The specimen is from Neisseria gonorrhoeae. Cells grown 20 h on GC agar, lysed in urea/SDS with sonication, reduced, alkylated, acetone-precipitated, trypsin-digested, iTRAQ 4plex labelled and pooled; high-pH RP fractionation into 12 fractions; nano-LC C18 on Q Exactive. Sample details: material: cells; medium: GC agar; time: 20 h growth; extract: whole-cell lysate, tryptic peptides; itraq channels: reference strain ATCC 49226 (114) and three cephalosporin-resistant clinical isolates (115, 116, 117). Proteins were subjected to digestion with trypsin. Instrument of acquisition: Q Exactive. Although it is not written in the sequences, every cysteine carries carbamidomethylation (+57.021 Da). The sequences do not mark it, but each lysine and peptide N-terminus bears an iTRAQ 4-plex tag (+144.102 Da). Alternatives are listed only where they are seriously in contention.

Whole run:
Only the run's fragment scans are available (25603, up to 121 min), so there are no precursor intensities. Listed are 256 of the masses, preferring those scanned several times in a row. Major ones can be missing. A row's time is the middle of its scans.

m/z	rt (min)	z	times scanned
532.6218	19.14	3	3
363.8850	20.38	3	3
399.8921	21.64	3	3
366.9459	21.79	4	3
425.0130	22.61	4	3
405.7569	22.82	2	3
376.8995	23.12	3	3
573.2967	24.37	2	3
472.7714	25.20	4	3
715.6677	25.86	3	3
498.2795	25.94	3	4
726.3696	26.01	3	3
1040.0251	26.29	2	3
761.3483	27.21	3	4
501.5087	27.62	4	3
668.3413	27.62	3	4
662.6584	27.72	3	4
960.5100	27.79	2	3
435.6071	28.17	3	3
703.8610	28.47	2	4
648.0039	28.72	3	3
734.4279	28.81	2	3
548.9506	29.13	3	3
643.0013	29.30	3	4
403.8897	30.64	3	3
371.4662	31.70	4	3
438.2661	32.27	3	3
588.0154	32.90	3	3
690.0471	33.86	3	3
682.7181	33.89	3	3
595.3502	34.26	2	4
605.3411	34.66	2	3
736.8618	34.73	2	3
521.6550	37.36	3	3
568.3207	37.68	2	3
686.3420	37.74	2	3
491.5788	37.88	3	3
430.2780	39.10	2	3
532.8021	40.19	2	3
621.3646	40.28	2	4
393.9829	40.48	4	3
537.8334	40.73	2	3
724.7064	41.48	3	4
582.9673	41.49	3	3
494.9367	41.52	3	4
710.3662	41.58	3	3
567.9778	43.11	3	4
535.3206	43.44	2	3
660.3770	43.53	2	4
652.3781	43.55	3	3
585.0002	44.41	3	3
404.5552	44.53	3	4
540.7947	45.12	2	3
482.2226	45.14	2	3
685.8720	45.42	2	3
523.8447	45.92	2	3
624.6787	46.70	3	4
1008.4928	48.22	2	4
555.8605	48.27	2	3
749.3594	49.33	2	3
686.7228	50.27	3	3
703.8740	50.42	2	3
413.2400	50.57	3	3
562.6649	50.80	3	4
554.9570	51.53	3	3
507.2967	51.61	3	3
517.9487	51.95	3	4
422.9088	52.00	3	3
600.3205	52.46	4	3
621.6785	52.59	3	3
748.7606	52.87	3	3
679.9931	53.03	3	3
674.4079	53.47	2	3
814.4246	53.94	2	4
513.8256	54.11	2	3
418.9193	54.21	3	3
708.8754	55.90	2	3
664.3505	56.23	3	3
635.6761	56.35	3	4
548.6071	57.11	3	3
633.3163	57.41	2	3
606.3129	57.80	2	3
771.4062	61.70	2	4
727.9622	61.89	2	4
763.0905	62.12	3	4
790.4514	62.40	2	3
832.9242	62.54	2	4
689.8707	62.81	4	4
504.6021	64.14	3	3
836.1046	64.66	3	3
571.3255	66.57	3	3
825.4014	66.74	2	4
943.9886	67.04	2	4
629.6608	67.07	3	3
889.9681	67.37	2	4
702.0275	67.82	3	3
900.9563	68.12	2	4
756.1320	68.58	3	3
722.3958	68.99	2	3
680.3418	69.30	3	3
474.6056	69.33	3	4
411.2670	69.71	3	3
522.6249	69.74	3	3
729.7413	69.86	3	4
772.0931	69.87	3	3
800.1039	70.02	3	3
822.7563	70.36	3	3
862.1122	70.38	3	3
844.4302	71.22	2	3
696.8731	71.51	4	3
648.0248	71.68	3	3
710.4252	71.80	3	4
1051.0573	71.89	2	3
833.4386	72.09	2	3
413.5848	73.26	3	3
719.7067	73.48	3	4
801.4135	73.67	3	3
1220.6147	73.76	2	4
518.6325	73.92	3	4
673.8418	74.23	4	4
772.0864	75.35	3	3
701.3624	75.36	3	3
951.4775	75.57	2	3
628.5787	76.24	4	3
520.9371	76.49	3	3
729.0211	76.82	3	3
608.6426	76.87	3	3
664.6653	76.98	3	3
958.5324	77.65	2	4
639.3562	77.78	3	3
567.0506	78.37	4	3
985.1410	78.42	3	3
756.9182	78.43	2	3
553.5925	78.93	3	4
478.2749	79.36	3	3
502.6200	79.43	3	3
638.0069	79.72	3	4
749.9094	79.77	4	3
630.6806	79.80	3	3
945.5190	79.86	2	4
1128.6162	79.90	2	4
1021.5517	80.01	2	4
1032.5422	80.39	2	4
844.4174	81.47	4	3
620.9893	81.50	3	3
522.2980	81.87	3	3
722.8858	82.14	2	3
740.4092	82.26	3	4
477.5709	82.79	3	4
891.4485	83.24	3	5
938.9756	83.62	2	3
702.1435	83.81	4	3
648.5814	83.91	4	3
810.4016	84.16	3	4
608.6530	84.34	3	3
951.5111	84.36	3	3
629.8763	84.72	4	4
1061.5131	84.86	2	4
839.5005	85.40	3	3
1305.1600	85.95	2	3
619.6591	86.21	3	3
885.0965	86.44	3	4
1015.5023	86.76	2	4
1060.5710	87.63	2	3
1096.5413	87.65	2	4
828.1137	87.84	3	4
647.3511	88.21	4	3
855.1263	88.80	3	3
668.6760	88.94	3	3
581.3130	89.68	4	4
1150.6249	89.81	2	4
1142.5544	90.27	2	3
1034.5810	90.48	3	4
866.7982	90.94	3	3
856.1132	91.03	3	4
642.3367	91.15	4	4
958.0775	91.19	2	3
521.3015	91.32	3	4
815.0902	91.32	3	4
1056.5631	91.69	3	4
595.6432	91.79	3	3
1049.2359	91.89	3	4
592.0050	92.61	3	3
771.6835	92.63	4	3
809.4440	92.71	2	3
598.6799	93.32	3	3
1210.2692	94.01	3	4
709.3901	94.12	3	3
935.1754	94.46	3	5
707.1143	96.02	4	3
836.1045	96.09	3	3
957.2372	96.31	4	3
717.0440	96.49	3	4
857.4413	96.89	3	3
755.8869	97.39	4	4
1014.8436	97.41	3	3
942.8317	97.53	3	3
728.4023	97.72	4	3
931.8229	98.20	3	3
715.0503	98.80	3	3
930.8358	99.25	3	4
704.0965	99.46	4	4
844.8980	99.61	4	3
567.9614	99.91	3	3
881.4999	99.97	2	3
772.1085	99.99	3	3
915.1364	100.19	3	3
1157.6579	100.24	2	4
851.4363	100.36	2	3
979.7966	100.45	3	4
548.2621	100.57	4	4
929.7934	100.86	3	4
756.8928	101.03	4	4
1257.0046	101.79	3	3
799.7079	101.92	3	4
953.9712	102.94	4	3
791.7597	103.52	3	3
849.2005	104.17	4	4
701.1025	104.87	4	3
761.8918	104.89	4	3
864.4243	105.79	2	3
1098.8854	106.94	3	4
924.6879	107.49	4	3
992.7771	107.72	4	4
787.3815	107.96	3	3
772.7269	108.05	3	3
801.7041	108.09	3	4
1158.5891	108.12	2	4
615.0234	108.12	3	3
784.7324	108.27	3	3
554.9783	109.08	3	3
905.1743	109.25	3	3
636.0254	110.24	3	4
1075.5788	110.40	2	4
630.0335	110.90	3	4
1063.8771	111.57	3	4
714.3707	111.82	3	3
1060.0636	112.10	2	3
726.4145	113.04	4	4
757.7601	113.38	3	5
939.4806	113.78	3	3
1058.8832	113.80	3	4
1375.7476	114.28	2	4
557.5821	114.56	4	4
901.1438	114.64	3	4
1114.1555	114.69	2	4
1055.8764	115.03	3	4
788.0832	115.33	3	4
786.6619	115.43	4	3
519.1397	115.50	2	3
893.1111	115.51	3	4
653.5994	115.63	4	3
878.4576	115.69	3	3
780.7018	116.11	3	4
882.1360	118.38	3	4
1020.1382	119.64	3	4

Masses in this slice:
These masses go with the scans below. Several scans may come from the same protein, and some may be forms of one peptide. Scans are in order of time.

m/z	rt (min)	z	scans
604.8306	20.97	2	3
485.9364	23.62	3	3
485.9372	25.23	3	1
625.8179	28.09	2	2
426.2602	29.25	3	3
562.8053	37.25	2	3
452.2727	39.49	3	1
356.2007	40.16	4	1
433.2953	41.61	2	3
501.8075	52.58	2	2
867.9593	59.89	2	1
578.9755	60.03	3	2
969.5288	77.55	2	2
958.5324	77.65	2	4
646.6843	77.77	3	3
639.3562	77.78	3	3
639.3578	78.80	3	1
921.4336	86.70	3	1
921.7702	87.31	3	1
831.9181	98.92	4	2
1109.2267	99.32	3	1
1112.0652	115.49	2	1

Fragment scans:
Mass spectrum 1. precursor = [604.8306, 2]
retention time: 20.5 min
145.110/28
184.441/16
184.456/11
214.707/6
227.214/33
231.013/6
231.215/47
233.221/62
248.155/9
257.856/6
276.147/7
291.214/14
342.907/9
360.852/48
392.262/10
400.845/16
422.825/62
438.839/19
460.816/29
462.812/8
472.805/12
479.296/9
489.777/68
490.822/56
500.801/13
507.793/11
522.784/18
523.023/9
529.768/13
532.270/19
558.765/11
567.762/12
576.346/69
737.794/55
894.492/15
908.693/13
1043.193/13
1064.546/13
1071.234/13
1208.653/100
Fragment annotation: y1 (291.21) | y2 (392.26) | y3 (479.30) | y4 (576.35) | b1 (276.15) | b4 (532.27) | a1 (248.16) | parent (1208.65) | cleaved tag (145.11)
Peptide matches: {"MAGQTPSTK": "probable"}

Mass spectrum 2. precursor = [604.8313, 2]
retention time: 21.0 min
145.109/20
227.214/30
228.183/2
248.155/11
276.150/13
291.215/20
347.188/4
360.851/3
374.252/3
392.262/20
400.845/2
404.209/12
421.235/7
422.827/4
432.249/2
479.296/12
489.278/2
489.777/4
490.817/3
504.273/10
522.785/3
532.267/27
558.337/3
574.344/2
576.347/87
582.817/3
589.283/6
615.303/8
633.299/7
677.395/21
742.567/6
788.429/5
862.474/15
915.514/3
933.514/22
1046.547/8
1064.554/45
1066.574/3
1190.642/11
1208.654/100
The same precursor as scan 1. Recurring here: that scan's b1, b4, y1, y2, y3 and y4.
Fragment annotation: y1 (291.22) | y2 (392.26) | y3 (479.30) | y4 (576.35) | y5 (677.40) | y7 (862.47) | y8 (933.51) | b1 (276.15) | b2 (347.19) | b3 (404.21) | b4 (532.27) | y2-H2O (374.25) | y4-H2O (558.34) | y6-NH3 (788.43) | b5-H2O (615.30) | a1 (248.16) | a4 (504.27) | parent (1208.65) | cleaved tag (145.11)
Peptide matches: {"MAGQTPSTK": "confident"}

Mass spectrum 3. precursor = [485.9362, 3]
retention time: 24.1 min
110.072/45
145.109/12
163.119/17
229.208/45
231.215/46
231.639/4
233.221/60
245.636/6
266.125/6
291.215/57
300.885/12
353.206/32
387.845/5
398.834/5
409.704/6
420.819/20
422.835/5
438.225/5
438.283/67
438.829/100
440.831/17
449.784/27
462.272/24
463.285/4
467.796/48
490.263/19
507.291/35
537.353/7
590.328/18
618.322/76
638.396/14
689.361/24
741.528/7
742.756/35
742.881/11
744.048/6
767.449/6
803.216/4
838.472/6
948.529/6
Fragment annotation: y1 (291.22) | y2 (438.28) | y3 (537.35) | y4 (638.40) | y5 (767.45) | y6 (838.47) | b2 (353.21) | b3 (490.26) | b3 2+ (245.64) | b4 (618.32) | b5 (689.36) | b6 2+ (409.70) | y7-H2O (948.53) | a3 (462.27) | a4 (590.33) | internal HQ (266.13) | Imm-H (110.07) | cleaved tag (145.11)
Peptide matches: {"AHHQAETVFK": "confident"}

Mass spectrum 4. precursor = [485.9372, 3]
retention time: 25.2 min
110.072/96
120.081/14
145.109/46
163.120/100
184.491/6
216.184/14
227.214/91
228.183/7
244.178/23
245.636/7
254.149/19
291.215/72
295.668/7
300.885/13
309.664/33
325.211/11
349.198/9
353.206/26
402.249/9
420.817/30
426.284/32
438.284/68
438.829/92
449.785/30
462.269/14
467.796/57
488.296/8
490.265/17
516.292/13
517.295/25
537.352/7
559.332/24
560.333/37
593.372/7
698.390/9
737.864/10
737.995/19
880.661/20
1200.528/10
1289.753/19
Same precursor as scan 3. The peaks in common include that scan's b2, b3, b3 2+, y1, y2 and y3.
Fragment annotation: y1 (291.22) | y2 (438.28) | y3 (537.35) | b2 (353.21) | b3 (490.27) | b3 2+ (245.64) | b4 2+ (309.66) | a2 (325.21) | a3 (462.27) | Imm-H (110.07) | Imm-F (120.08) | cleaved tag (145.11)
Peptide matches: {"AHHQAETVFK": "confident"}

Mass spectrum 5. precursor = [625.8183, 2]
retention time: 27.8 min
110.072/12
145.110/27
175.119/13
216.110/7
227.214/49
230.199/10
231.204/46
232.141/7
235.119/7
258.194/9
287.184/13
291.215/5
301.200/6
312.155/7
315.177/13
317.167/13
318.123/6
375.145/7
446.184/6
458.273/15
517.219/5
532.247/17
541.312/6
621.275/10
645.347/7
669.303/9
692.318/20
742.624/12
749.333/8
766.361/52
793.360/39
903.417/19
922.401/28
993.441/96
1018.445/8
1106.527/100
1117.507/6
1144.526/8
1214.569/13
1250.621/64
Fragment annotation: y1 (175.12) | y6 (621.28) | y7 (692.32) | y8 (793.36) | y9 (922.40) | y10 (993.44) | b1 (258.19) | b3 (458.27) | y2-NH3 (318.12) | y3-NH3 (375.15) | y4-NH3 (446.18) | y5-NH3 (517.22) | b4-H2O (541.31) | a1 (230.20) | parent (1250.62) | cleaved tag (145.11)
Peptide matches: {"IAETASAAGCR": "confident"}

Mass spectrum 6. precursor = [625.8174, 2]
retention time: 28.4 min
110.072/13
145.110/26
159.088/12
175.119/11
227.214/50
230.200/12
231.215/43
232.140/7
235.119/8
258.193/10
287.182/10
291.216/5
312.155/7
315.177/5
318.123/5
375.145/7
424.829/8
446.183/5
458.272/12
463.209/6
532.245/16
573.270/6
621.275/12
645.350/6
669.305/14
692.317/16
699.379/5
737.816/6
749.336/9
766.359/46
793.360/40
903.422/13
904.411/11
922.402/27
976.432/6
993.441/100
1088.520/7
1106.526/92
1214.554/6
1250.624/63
The same precursor as scan 5. Recurring here: that scan's b1, b3, y1, y6, y7, y8, y9 and y10.
Fragment annotation: y1 (175.12) | y4 (463.21) | y6 (621.28) | y7 (692.32) | y8 (793.36) | y9 (922.40) | y10 (993.44) | b1 (258.19) | b3 (458.27) | y2-NH3 (318.12) | y3-NH3 (375.15) | y4-NH3 (446.18) | b6-H2O (699.38) | a1 (230.20) | parent (1250.62) | cleaved tag (145.11)
Peptide matches: {"IAETASAAGCR": "confident"}

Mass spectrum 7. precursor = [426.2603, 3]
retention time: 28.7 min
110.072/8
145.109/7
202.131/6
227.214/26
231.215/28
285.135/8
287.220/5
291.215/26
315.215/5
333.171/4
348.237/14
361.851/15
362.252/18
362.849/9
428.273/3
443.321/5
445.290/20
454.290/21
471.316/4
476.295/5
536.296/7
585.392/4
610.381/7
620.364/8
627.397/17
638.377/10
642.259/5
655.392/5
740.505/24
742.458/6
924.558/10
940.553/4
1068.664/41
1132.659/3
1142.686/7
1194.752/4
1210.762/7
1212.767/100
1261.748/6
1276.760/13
Fragment annotation: y1 (291.22) | y2 (362.25) | b1 (202.13) | b2 (315.22) | b3 (471.32) | y3-CH4SO (445.29) | y6-CH4SO (742.46) | b3-NH3 (454.29) | b5-NH3 (638.38) | a2 (287.22) | a3 (443.32) | parent (1276.76) | cleaved tag (145.11)
Peptide matches: {"GIRPSLM(ox)AK": "confident"}

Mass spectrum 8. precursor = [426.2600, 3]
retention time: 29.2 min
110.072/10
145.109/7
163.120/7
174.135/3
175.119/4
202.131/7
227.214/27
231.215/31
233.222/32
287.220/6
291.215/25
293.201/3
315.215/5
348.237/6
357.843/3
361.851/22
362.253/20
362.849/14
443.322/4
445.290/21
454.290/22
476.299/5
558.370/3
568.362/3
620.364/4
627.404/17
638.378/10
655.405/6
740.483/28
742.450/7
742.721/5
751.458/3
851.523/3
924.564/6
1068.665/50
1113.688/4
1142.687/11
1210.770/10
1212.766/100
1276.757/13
The same precursor as scan 7. The peaks in common include scan 7's b1, b2, y1 and y2.
Fragment annotation: y1 (291.22) | y2 (362.25) | b1 (202.13) | b2 (315.22) | b5 (655.41) | y3-CH4SO (445.29) | y4-CH4SO (558.37) | b3-NH3 (454.29) | b5-NH3 (638.38) | b6-NH3 (751.46) | b7-CH4SO (851.52) | a1 (174.14) | a2 (287.22) | a3 (443.32) | a5 (627.40) | cleaved tag (145.11)
Peptide matches: {"GIRPSLM(ox)AK": "confident"}

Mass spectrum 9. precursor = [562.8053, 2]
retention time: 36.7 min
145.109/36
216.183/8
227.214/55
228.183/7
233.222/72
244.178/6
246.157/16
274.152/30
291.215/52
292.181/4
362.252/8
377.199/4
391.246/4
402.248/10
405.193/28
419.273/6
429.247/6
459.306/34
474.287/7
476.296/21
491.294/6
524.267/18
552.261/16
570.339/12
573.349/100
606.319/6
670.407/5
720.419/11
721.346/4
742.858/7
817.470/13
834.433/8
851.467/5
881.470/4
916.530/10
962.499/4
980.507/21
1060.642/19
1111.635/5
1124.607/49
Fragment annotation: y1 (291.22) | y2 (419.27) | y3 (476.30) | y4 (573.35) | y5 (720.42) | b1 (274.15) | b2 (405.19) | b3 (552.26) | y2-NH3 (402.25) | y6-NH3 (834.43) | a1 (246.16) | a2 (377.20) | a3 (524.27) | parent (1124.61) | cleaved tag (145.11)
Peptide matches: {"EMFPGQK": "confident"}

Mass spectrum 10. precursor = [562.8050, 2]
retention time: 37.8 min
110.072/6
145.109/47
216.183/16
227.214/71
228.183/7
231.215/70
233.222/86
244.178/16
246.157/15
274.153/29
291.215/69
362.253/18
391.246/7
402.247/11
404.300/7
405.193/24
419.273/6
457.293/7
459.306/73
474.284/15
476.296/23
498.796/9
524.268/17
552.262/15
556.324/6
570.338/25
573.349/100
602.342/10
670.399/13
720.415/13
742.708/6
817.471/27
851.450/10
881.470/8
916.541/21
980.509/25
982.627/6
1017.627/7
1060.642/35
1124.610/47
The same precursor as scan 9. The peaks in common include scan 9's b1, b2, b3, y1, y2, y3, y4 and y5.
Fragment annotation: y1 (291.22) | y2 (419.27) | y3 (476.30) | y4 (573.35) | y5 (720.42) | y6 (851.45) | b1 (274.15) | b2 (405.19) | b3 (552.26) | y2-NH3 (402.25) | y4-NH3 (556.32) | a1 (246.16) | a3 (524.27) | parent (1124.61) | cleaved tag (145.11)
Peptide matches: {"EMFPGQK": "confident"}

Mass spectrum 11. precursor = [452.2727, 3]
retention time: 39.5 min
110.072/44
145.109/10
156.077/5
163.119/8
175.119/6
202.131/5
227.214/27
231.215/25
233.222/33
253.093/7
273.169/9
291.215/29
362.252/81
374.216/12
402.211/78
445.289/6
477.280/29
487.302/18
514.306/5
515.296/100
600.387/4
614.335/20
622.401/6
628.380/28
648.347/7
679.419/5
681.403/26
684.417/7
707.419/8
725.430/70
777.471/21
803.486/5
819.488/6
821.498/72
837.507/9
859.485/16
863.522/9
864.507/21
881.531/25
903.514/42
Fragment annotation: y1 (291.22) | y2 (362.25) | y3 (477.28) | y4 (614.34) | b1 (202.13) | b2 (273.17) | b3 (402.21) | b4 (515.30) | b5 (628.38) | a3 (374.22) | a4 (487.30) | a5 (600.39) | internal HN(deam) (253.09) | Imm-H (110.07) | cleaved tag (145.11)
Peptide matches: {"GAELIIHN(deam)AK": "probable"}

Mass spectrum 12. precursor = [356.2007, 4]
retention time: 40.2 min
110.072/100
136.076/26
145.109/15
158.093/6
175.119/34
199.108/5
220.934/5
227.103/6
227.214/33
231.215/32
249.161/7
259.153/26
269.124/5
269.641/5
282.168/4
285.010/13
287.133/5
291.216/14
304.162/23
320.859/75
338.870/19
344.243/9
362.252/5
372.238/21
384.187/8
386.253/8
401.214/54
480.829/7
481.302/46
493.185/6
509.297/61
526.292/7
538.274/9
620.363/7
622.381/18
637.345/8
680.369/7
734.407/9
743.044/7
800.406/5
Fragment annotation: y1 (175.12) | y2 (304.16) | y3 (401.21) | y4 (538.27) | y4 2+ (269.64) | y5 (637.35) | y6 (800.41) | b1 (259.15) | b2 (372.24) | b3 (509.30) | b4 (622.38) | y1-NH3 (158.09) | y2-NH3 (287.13) | y3-NH3 (384.19) | a2 (344.24) | a3 (481.30) | internal PE-CO (199.11) | internal PE (227.10) | Imm-H (110.07) | Imm-Y (136.08) | cleaved tag (145.11)
Peptide matches: {"NLHLYVHPER": "confident"}

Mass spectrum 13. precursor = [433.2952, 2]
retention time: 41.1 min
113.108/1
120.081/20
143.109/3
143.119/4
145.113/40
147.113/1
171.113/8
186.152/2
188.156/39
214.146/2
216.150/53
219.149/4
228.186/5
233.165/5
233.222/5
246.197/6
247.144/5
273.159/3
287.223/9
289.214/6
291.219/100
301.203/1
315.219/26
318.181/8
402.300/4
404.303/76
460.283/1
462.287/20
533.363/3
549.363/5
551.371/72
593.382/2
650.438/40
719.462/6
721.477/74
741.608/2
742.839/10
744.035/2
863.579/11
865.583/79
Fragment annotation: nothing assigned
Peptide matches: no reliable match

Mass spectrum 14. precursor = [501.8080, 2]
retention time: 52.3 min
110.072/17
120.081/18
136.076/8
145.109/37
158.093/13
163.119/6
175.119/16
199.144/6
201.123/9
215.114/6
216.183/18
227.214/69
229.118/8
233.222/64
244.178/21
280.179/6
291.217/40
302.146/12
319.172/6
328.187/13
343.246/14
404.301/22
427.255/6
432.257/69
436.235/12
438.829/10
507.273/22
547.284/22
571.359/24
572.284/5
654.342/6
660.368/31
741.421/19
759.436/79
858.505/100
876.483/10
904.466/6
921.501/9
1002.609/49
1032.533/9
Fragment annotation: y1 (175.12) | y3 (319.17) | y4 (432.26) | y5 (547.28) | y6 (660.37) | y7 (759.44) | b1 (244.18) | b2 (343.25) | b4 (571.36) | y1-NH3 (158.09) | y2-NH3 (215.11) | y3-NH3 (302.15) | y7-H2O (741.42) | a1 (216.18) | parent (1002.61) | internal VID (328.19) | cleaved tag (145.11)
Peptide matches: {"VVIDLSGR": "confident"}

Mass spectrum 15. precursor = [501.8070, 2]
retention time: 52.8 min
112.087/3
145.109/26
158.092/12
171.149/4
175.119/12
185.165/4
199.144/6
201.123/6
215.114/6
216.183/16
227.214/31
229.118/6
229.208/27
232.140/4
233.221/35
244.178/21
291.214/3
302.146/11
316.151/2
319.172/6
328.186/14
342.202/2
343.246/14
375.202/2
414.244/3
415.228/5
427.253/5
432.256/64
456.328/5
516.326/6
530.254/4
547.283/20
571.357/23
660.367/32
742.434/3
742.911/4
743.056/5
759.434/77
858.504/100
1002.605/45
Same precursor as scan 14. The peaks in common include that scan's b2, b4, y1, y3, y4, y5, y6 and y7.
Fragment annotation: y1 (175.12) | y2 (232.14) | y3 (319.17) | y4 (432.26) | y5 (547.28) | y6 (660.37) | y7 (759.43) | b1 (244.18) | b2 (343.25) | b3 (456.33) | b4 (571.36) | y1-NH3 (158.09) | y2-NH3 (215.11) | y3-NH3 (302.15) | y4-H2O (414.24) | y4-NH3 (415.23) | y5-NH3 (530.25) | a1 (216.18) | parent (1002.61) | internal LS (201.12) | internal ID (229.12) | internal DLS (316.15) | internal VID (328.19) | internal IDL (342.20) | Imm-R-NH3 (112.09) | cleaved tag (145.11)
Peptide matches: {"VVIDLSGR": "confident"}

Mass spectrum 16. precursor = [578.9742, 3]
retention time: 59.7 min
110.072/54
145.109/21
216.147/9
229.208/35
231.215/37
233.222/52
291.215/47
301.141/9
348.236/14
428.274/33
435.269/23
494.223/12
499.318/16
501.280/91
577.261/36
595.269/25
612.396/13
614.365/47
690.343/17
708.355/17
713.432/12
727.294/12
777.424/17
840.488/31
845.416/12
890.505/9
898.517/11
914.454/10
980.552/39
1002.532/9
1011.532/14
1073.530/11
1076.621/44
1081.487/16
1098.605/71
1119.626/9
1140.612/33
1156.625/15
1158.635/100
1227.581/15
Fragment annotation: y1 (291.22) | y2 (348.24) | y3 (435.27) | y6 (777.42) | y7 (890.51) | b3 (494.22) | b4 (595.27) | b5 (708.36) | b6 (845.42) | b8 (1073.53) | b4-H2O (577.26) | b5-H2O (690.34) | Imm-H (110.07) | cleaved tag (145.11)
Peptide matches: {"SMMTLHIDNLSGK": "confident"}

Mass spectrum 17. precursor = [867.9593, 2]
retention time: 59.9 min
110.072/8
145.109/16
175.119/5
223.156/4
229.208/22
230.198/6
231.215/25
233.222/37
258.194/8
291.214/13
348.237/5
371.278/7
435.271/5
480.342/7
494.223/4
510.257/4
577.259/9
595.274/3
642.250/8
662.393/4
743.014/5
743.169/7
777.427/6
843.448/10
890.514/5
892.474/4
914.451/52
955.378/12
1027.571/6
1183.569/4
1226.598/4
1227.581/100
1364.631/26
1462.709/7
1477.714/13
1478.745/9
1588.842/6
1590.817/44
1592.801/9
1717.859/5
Same neutral mass as scan 16, at another charge and at about the same time. Shared peaks include that scan's b3, b4, y1, y2, y3, y6 and y7.
Fragment annotation: y1 (291.21) | y2 (348.24) | y3 (435.27) | y5 (662.39) | y6 (777.43) | y7 (890.51) | y8 (1027.57) | b3 (494.22) | b4 (595.27) | b4-H2O (577.26) | Imm-H (110.07) | cleaved tag (145.11)
Peptide matches: {"SMMTLHIDNLSGK": "probable"}

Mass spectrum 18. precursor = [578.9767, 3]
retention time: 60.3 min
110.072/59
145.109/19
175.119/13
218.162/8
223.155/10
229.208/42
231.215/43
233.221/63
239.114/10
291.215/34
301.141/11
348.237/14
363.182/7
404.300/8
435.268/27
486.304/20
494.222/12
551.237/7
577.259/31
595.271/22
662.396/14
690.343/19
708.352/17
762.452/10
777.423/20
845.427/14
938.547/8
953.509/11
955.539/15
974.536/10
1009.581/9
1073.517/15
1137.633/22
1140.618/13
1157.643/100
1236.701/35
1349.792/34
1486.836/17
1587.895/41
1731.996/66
The same neutral mass as scan 17, at another charge and at about the same time. Recurring here: scan 17's b3, b4, y1, y2, y3, y5 and y6.
Fragment annotation: y1 (291.22) | y2 (348.24) | y3 (435.27) | y5 (662.40) | y6 (777.42) | b2 (363.18) | b3 (494.22) | b4 (595.27) | b5 (708.35) | b8 (1073.52) | b4-H2O (577.26) | b5-H2O (690.34) | Imm-H (110.07) | cleaved tag (145.11)
Peptide matches: {"SMMTLHIDNLSGK": "confident"}

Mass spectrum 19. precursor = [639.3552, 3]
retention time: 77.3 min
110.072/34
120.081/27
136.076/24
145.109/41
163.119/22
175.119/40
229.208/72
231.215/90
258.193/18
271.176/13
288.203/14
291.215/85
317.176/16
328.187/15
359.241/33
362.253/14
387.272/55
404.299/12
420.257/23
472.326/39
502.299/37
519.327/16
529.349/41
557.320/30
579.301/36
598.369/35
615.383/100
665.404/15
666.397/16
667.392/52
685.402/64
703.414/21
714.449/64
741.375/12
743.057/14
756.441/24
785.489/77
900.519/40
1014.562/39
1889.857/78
Fragment annotation: y1 (175.12) | y2 (288.20) | y3 (387.27) | y4 (502.30) | y5 (615.38) | y6 (714.45) | y7 (785.49) | y8 (900.52) | y9 (1014.56) | b1 (258.19) | b2 (359.24) | b3 (472.33) | b4 (529.35) | b6 (703.41) | y2-NH3 (271.18) | b5-H2O (598.37) | b6-H2O (685.40) | b7-H2O (756.44) | internal VLD (328.19) | cleaved tag (145.11)
Peptide matches: {"ITIGSSAQNDAVLDVIR": "confident"}

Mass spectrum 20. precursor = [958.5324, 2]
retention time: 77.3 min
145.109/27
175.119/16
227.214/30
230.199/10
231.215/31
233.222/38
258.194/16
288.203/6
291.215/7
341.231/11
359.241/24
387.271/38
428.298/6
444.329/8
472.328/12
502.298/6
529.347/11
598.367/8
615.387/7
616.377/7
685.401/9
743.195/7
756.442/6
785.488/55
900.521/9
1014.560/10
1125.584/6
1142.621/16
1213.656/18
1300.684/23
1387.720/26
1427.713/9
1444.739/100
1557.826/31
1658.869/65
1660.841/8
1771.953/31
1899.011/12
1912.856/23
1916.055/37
The same neutral mass as scan 19, in a different charge state and at about the same time. The peaks in common include that scan's y1, y2, y3, y4, y5, y7, y8 and y9.
Fragment annotation: y1 (175.12) | y2 (288.20) | y3 (387.27) | y4 (502.30) | y5 (615.39) | y7 (785.49) | y8 (900.52) | y9 (1014.56) | y10 (1142.62) | y11 (1213.66) | y12 (1300.68) | y13 (1387.72) | y14 (1444.74) | y15 (1557.83) | y16 (1658.87) | b1 (258.19) | b2 (359.24) | b3 (472.33) | b4 (529.35) | b5 (616.38) | y10-NH3 (1125.58) | y14-NH3 (1427.71) | b2-H2O (341.23) | b5-H2O (598.37) | b6-H2O (685.40) | b7-H2O (756.44) | a1 (230.20) | a3 (444.33) | parent (1916.06) | cleaved tag (145.11)
Peptide matches: {"ITIGSSAQNDAVLDVIR": "confident"}

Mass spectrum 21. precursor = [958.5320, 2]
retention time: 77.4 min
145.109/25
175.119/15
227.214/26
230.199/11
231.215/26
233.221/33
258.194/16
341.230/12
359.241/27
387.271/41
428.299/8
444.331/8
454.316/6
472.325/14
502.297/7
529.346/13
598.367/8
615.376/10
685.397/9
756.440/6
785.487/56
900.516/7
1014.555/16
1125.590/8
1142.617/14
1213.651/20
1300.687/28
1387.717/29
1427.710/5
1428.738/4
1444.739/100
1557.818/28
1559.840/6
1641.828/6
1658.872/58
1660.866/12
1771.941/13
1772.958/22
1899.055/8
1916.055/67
The same precursor as scan 20 and at about the same time. Shared peaks include that scan's y9, y10, y11, y12, y13, y14, y15 and y16.
Fragment annotation: y1 (175.12) | y3 (387.27) | y4 (502.30) | y5 (615.38) | y7 (785.49) | y8 (900.52) | y9 (1014.56) | y10 (1142.62) | y11 (1213.65) | y12 (1300.69) | y13 (1387.72) | y14 (1444.74) | y15 (1557.82) | y16 (1658.87) | b1 (258.19) | b2 (359.24) | b3 (472.33) | b4 (529.35) | y10-NH3 (1125.59) | y14-NH3 (1427.71) | b2-H2O (341.23) | b3-H2O (454.32) | b5-H2O (598.37) | b6-H2O (685.40) | b7-H2O (756.44) | a1 (230.20) | a3 (444.33) | parent (1916.06) | cleaved tag (145.11)
Peptide matches: {"ITIGSSAQNDAVLDVIR": "confident"}

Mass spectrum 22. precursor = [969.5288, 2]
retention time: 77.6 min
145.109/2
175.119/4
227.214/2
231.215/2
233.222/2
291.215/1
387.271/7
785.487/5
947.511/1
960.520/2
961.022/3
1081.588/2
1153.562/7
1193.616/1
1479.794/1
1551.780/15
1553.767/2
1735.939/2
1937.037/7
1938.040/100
Fragment annotation: y1 (175.12) | y3 (387.27) | y7 (785.49) | b10 (1153.56) | b14 (1551.78) | parent-H2O 2+ (960.52) | parent (1938.04) | cleaved tag (145.11) | parent-H2O 2+ iso1 (961.02)
Peptide matches: {"ITIGSSAQNDAVLDVIR with a sodium ion in place of a proton (+21.982 Da); the site is not settled": "possible"}

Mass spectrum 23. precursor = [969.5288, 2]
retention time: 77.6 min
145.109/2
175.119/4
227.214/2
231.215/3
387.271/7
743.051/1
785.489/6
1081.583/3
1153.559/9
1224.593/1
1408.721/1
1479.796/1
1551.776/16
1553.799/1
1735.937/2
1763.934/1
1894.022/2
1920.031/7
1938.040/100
Fragment annotation: y1 (175.12) | y3 (387.27) | y7 (785.49) | b10 (1153.56) | b11 (1224.59) | b14 (1551.78) | b16 (1763.93) | a16 (1735.94) | parent (1938.04) | cleaved tag (145.11)
Peptide matches: {"ITIGSSAQNDAVLDVIR and a sodium ion in place of a proton (+21.982 Da), position not fixed by the fragments": "possible"}

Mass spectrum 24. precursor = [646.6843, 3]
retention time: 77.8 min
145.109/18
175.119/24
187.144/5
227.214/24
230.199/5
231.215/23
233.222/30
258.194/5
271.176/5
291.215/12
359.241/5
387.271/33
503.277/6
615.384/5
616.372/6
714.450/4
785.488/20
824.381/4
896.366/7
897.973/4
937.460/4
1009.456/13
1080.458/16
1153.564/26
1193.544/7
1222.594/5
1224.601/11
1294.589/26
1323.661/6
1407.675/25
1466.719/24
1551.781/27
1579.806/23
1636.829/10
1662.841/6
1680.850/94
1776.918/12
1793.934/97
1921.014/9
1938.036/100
Compared with scan 20, this peptide measures about 21.98 Da heavier. Recurring here: that scan's b1, b2, b5, y1, y3, y5 and y7. Moved by the same mass: that scan's y14 to 1466.72, y15 to 1579.81, y16 to 1680.85.
Fragment annotation: y1 (175.12) | y3 (387.27) | y5 (615.38) | y6 (714.45) | y7 (785.49) | y14 (1466.72) | y15 (1579.81) | y16 (1680.85) | b1 (258.19) | b2 (359.24) | b5 (616.37) | b10 (1153.56) | b11 (1224.60) | b12 (1323.66) | b14 (1551.78) | y2-NH3 (271.18) | y16-H2O (1662.84) | a1 (230.20) | parent (1938.04) | cleaved tag (145.11)
Peptide matches: {"ITIGSSAQNDAVLDVIR + a sodium ion in place of a proton (+21.982 Da) (site open)": "probable"}

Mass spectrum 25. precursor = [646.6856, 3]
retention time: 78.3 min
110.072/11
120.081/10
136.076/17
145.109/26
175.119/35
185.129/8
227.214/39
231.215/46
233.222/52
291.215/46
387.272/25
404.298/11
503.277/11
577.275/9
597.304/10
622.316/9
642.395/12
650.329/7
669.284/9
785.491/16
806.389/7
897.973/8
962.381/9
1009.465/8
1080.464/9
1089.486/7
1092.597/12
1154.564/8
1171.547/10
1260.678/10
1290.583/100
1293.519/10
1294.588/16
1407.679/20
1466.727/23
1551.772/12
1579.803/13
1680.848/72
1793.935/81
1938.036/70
Fragment annotation: y1 (175.12) | y3 (387.27) | y7 (785.49) | y14 (1466.73) | y15 (1579.80) | y16 (1680.85) | b14 (1551.77) | parent (1938.04) | cleaved tag (145.11)
Peptide matches: {"ITIGSSAQNDAVLDVIR + a sodium ion in place of a proton (+21.982 Da) (site open)": "possible"}

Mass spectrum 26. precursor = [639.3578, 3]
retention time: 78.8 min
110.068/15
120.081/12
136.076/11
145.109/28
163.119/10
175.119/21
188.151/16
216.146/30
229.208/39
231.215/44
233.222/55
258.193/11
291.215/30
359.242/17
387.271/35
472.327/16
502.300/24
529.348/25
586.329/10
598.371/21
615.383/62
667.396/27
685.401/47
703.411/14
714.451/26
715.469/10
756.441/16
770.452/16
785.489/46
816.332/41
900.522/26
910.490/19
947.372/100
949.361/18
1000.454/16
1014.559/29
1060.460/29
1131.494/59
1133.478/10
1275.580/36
The same neutral mass as scan 20, at another charge. Shared peaks include scan 20's b4, y1, y3, y4, y5, y7, y8 and y9.
Fragment annotation: y1 (175.12) | y3 (387.27) | y4 (502.30) | y5 (615.38) | y6 (714.45) | y7 (785.49) | y8 (900.52) | y9 (1014.56) | b1 (258.19) | b2 (359.24) | b3 (472.33) | b4 (529.35) | b6 (703.41) | b5-H2O (598.37) | b6-H2O (685.40) | b7-H2O (756.44) | cleaved tag (145.11)
Peptide matches: {"ITIGSSAQNDAVLDVIR": "confident"}

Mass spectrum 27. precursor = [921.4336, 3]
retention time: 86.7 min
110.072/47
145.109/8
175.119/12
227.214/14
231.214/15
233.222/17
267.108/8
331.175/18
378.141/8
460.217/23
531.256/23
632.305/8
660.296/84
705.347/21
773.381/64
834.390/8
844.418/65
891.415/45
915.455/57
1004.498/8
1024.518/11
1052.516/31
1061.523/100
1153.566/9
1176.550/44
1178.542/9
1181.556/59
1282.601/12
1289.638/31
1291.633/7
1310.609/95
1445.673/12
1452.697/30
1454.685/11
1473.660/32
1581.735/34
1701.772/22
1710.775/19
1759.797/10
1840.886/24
Fragment annotation: y1 (175.12) | y5 (705.35) | y6 (834.39) | y7 (891.42) | y8 (1004.50) | y9 (1061.52) | y10 (1176.55) | y11 (1289.64) | y12 (1452.70) | y13 (1581.74) | y14 (1710.78) | b2 (331.18) | b3 (460.22) | b4 (531.26) | b5 (660.30) | b6 (773.38) | b7 (844.42) | b8 (915.46) | b9 (1052.52) | b10 (1181.56) | b11 (1310.61) | b12 (1473.66) | b14 (1701.77) | a5 (632.31) | a9 (1024.52) | a10 (1153.57) | a11 (1282.60) | a12 (1445.67) | internal HE (267.11) | Imm-H (110.07) | cleaved tag (145.11)
Peptide matches: {"ADEAELAAHEEYLDGLGEACIWR": "confident"}

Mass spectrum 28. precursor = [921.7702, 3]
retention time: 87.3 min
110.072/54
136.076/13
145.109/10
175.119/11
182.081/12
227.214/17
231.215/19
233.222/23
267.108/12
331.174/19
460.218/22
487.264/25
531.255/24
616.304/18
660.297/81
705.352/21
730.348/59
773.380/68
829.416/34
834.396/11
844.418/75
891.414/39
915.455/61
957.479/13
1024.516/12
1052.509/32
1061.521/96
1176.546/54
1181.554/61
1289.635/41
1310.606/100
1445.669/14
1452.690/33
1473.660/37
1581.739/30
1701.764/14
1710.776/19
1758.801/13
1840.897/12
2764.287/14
Fragment annotation: y1 (175.12) | y5 (705.35) | y6 (834.40) | y7 (891.41) | y9 (1061.52) | y10 (1176.55) | y11 (1289.64) | y12 (1452.69) | y13 (1581.74) | y14 (1710.78) | b2 (331.17) | b3 (460.22) | b4 (531.26) | b5 (660.30) | b6 (773.38) | b7 (844.42) | b8 (915.46) | b9 (1052.51) | b10 (1181.55) | b11 (1310.61) | b12 (1473.66) | b14 (1701.76) | b15 (1758.80) | y4-H2O (616.30) | a9 (1024.52) | a12 (1445.67) | internal HE (267.11) | Imm-H (110.07) | Imm-Y (136.08) | cleaved tag (145.11)
Peptide matches: {"ADEAELAAHEEYLDGLGEACIWR with an M+1 precursor": "confident"}

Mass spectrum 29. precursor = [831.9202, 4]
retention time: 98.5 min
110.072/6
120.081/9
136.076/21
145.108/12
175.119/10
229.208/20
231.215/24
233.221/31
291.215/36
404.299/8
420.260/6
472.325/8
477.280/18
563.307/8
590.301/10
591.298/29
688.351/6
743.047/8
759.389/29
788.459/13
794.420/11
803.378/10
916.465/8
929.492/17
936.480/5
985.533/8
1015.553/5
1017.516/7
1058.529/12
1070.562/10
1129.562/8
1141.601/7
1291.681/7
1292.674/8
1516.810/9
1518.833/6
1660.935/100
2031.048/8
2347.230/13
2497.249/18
Fragment annotation: y1 (291.22) | y2 (420.26) | y3 (477.28) | y6 (794.42) | y8 (1070.56) | y9 (1141.60) | b4 (591.30) | b5 (688.35) | b6 (759.39) | b8 (929.49) | b9 (1058.53) | b10 (1129.56) | a4 (563.31) | Imm-H (110.07) | Imm-F (120.08) | Imm-Y (136.08) | cleaved tag (145.11)
Peptide matches: {"QGNFPAAVEAYAAIEQQNHAYLSMVGEK": "probable"}

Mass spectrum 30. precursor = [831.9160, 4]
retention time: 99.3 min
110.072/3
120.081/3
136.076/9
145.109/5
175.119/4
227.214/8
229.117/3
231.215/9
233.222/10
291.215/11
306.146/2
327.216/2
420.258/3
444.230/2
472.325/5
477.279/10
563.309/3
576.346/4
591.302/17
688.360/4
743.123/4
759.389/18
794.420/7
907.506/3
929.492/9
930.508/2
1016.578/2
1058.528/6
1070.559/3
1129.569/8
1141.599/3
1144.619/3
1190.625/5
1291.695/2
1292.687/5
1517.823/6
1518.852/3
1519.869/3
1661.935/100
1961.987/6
Same precursor as scan 29. Shared peaks include that scan's b9, b10, y1, y2, y3, y6, y8 and y9.
Fragment annotation: y1 (291.22) | y2 (420.26) | y3 (477.28) | y4 (576.35) | y6 (794.42) | y7 (907.51) | y8 (1070.56) | y9 (1141.60) | y16 (1961.99) | b3 (444.23) | b4 (591.30) | b5 (688.36) | b6 (759.39) | b8 (929.49) | b9 (1058.53) | b10 (1129.57) | a4 (563.31) | internal VE (229.12) | internal AYA (306.15) | Imm-H (110.07) | Imm-F (120.08) | Imm-Y (136.08) | cleaved tag (145.11)
Peptide matches: {"QGNFPAAVEAYAAIEQQNHAYLSMVGEK": "confident"}

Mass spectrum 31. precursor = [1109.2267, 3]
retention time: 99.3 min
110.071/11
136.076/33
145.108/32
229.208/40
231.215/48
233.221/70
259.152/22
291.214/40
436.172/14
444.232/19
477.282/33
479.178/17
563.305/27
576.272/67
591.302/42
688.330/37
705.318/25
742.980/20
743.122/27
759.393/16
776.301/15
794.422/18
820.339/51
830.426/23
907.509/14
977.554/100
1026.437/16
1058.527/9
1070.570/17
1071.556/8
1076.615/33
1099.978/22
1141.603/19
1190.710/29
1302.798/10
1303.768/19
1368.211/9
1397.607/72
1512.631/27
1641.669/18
Fragment annotation: y1 (291.21) | y3 (477.28) | y6 (794.42) | y7 (907.51) | y8 (1070.57) | y9 (1141.60) | b3 (444.23) | b4 (591.30) | b6 (759.39) | b7 (830.43) | b9 (1058.53) | y11-NH3 2+ (688.33) | a4 (563.31) | Imm-H (110.07) | Imm-Y (136.08) | cleaved tag (145.11)
Peptide matches: {"QGNFPAAVEAYAAIEQQNHAYLSMVGEK with an M+1 precursor": "probable"}

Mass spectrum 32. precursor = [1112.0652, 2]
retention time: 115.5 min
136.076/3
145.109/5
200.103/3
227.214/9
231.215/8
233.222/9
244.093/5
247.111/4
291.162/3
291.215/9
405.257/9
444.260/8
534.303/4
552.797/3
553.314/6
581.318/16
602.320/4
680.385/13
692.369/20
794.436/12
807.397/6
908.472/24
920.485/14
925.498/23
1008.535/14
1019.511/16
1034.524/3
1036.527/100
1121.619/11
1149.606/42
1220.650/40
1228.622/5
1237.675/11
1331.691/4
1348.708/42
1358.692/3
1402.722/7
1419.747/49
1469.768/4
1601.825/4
Fragment annotation: nothing assigned
Peptide matches: no reliable match

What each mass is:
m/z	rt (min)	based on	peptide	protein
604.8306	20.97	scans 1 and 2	MAGQTPSTK	hisB
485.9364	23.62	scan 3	AHHQAETVFK	hisB
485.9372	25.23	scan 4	AHHQAETVFK	hisB
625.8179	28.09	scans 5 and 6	IAETASAAGCR	hisB
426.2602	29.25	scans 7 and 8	GIRPSLM(ox)AK	hisB
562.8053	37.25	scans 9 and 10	EMFPGQK	dnaQ
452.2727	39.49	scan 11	GAELIIHN(deam)AK	dnaQ
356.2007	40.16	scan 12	NLHLYVHPER	dnaQ
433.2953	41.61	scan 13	no label	-
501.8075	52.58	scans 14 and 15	VVIDLSGR	hisB
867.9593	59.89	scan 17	SMMTLHIDNLSGK	hisB
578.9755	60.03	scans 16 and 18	SMMTLHIDNLSGK	hisB
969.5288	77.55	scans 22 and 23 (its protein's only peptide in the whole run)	ITIGSSAQNDAVLDVIR plus a sodium ion in place of a proton (+21.982 Da), site not determined (only a guess)	hisC, if the peptide is right (rests on one peptide)
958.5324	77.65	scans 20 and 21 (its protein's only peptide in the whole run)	ITIGSSAQNDAVLDVIR	hisC (rests on one peptide)
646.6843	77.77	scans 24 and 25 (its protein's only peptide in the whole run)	ITIGSSAQNDAVLDVIR with a sodium ion in place of a proton (+21.982 Da); the site is not settled	hisC (rests on one peptide)
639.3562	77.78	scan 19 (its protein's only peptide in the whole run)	ITIGSSAQNDAVLDVIR	hisC (rests on one peptide)
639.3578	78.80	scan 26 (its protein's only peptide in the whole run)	ITIGSSAQNDAVLDVIR	hisC (rests on one peptide)
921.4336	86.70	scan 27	ADEAELAAHEEYLDGLGEACIWR	dnaQ
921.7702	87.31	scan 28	ADEAELAAHEEYLDGLGEACIWR with an M+1 precursor	dnaQ
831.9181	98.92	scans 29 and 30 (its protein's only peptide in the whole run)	QGNFPAAVEAYAAIEQQNHAYLSMVGEK	lapB (rests on one peptide)
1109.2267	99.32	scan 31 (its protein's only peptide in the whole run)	QGNFPAAVEAYAAIEQQNHAYLSMVGEK with an M+1 precursor	lapB (rests on one peptide)
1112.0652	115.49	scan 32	no label	-

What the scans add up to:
- Scans 1, 2, 3, 4, 5, 6, 7, 8, 14, 15, 16, 17 and 18: 6 peptides of Imidazoleglycerol-phosphate dehydratase (hisB, Q5F7D6). These scans cover residues 54-62, 98-108, 211-218, 251-263, 265-274 and 290-298 of its 303 residues.
- Scans 9, 10, 11, 12, 27 and 28: 4 peptides of DNA polymerase III subunit epsilon (dnaQ, A0AB74EBS6). These scans cover residues 40-49, 87-96, 130-136 and 209-231 of its 244 residues.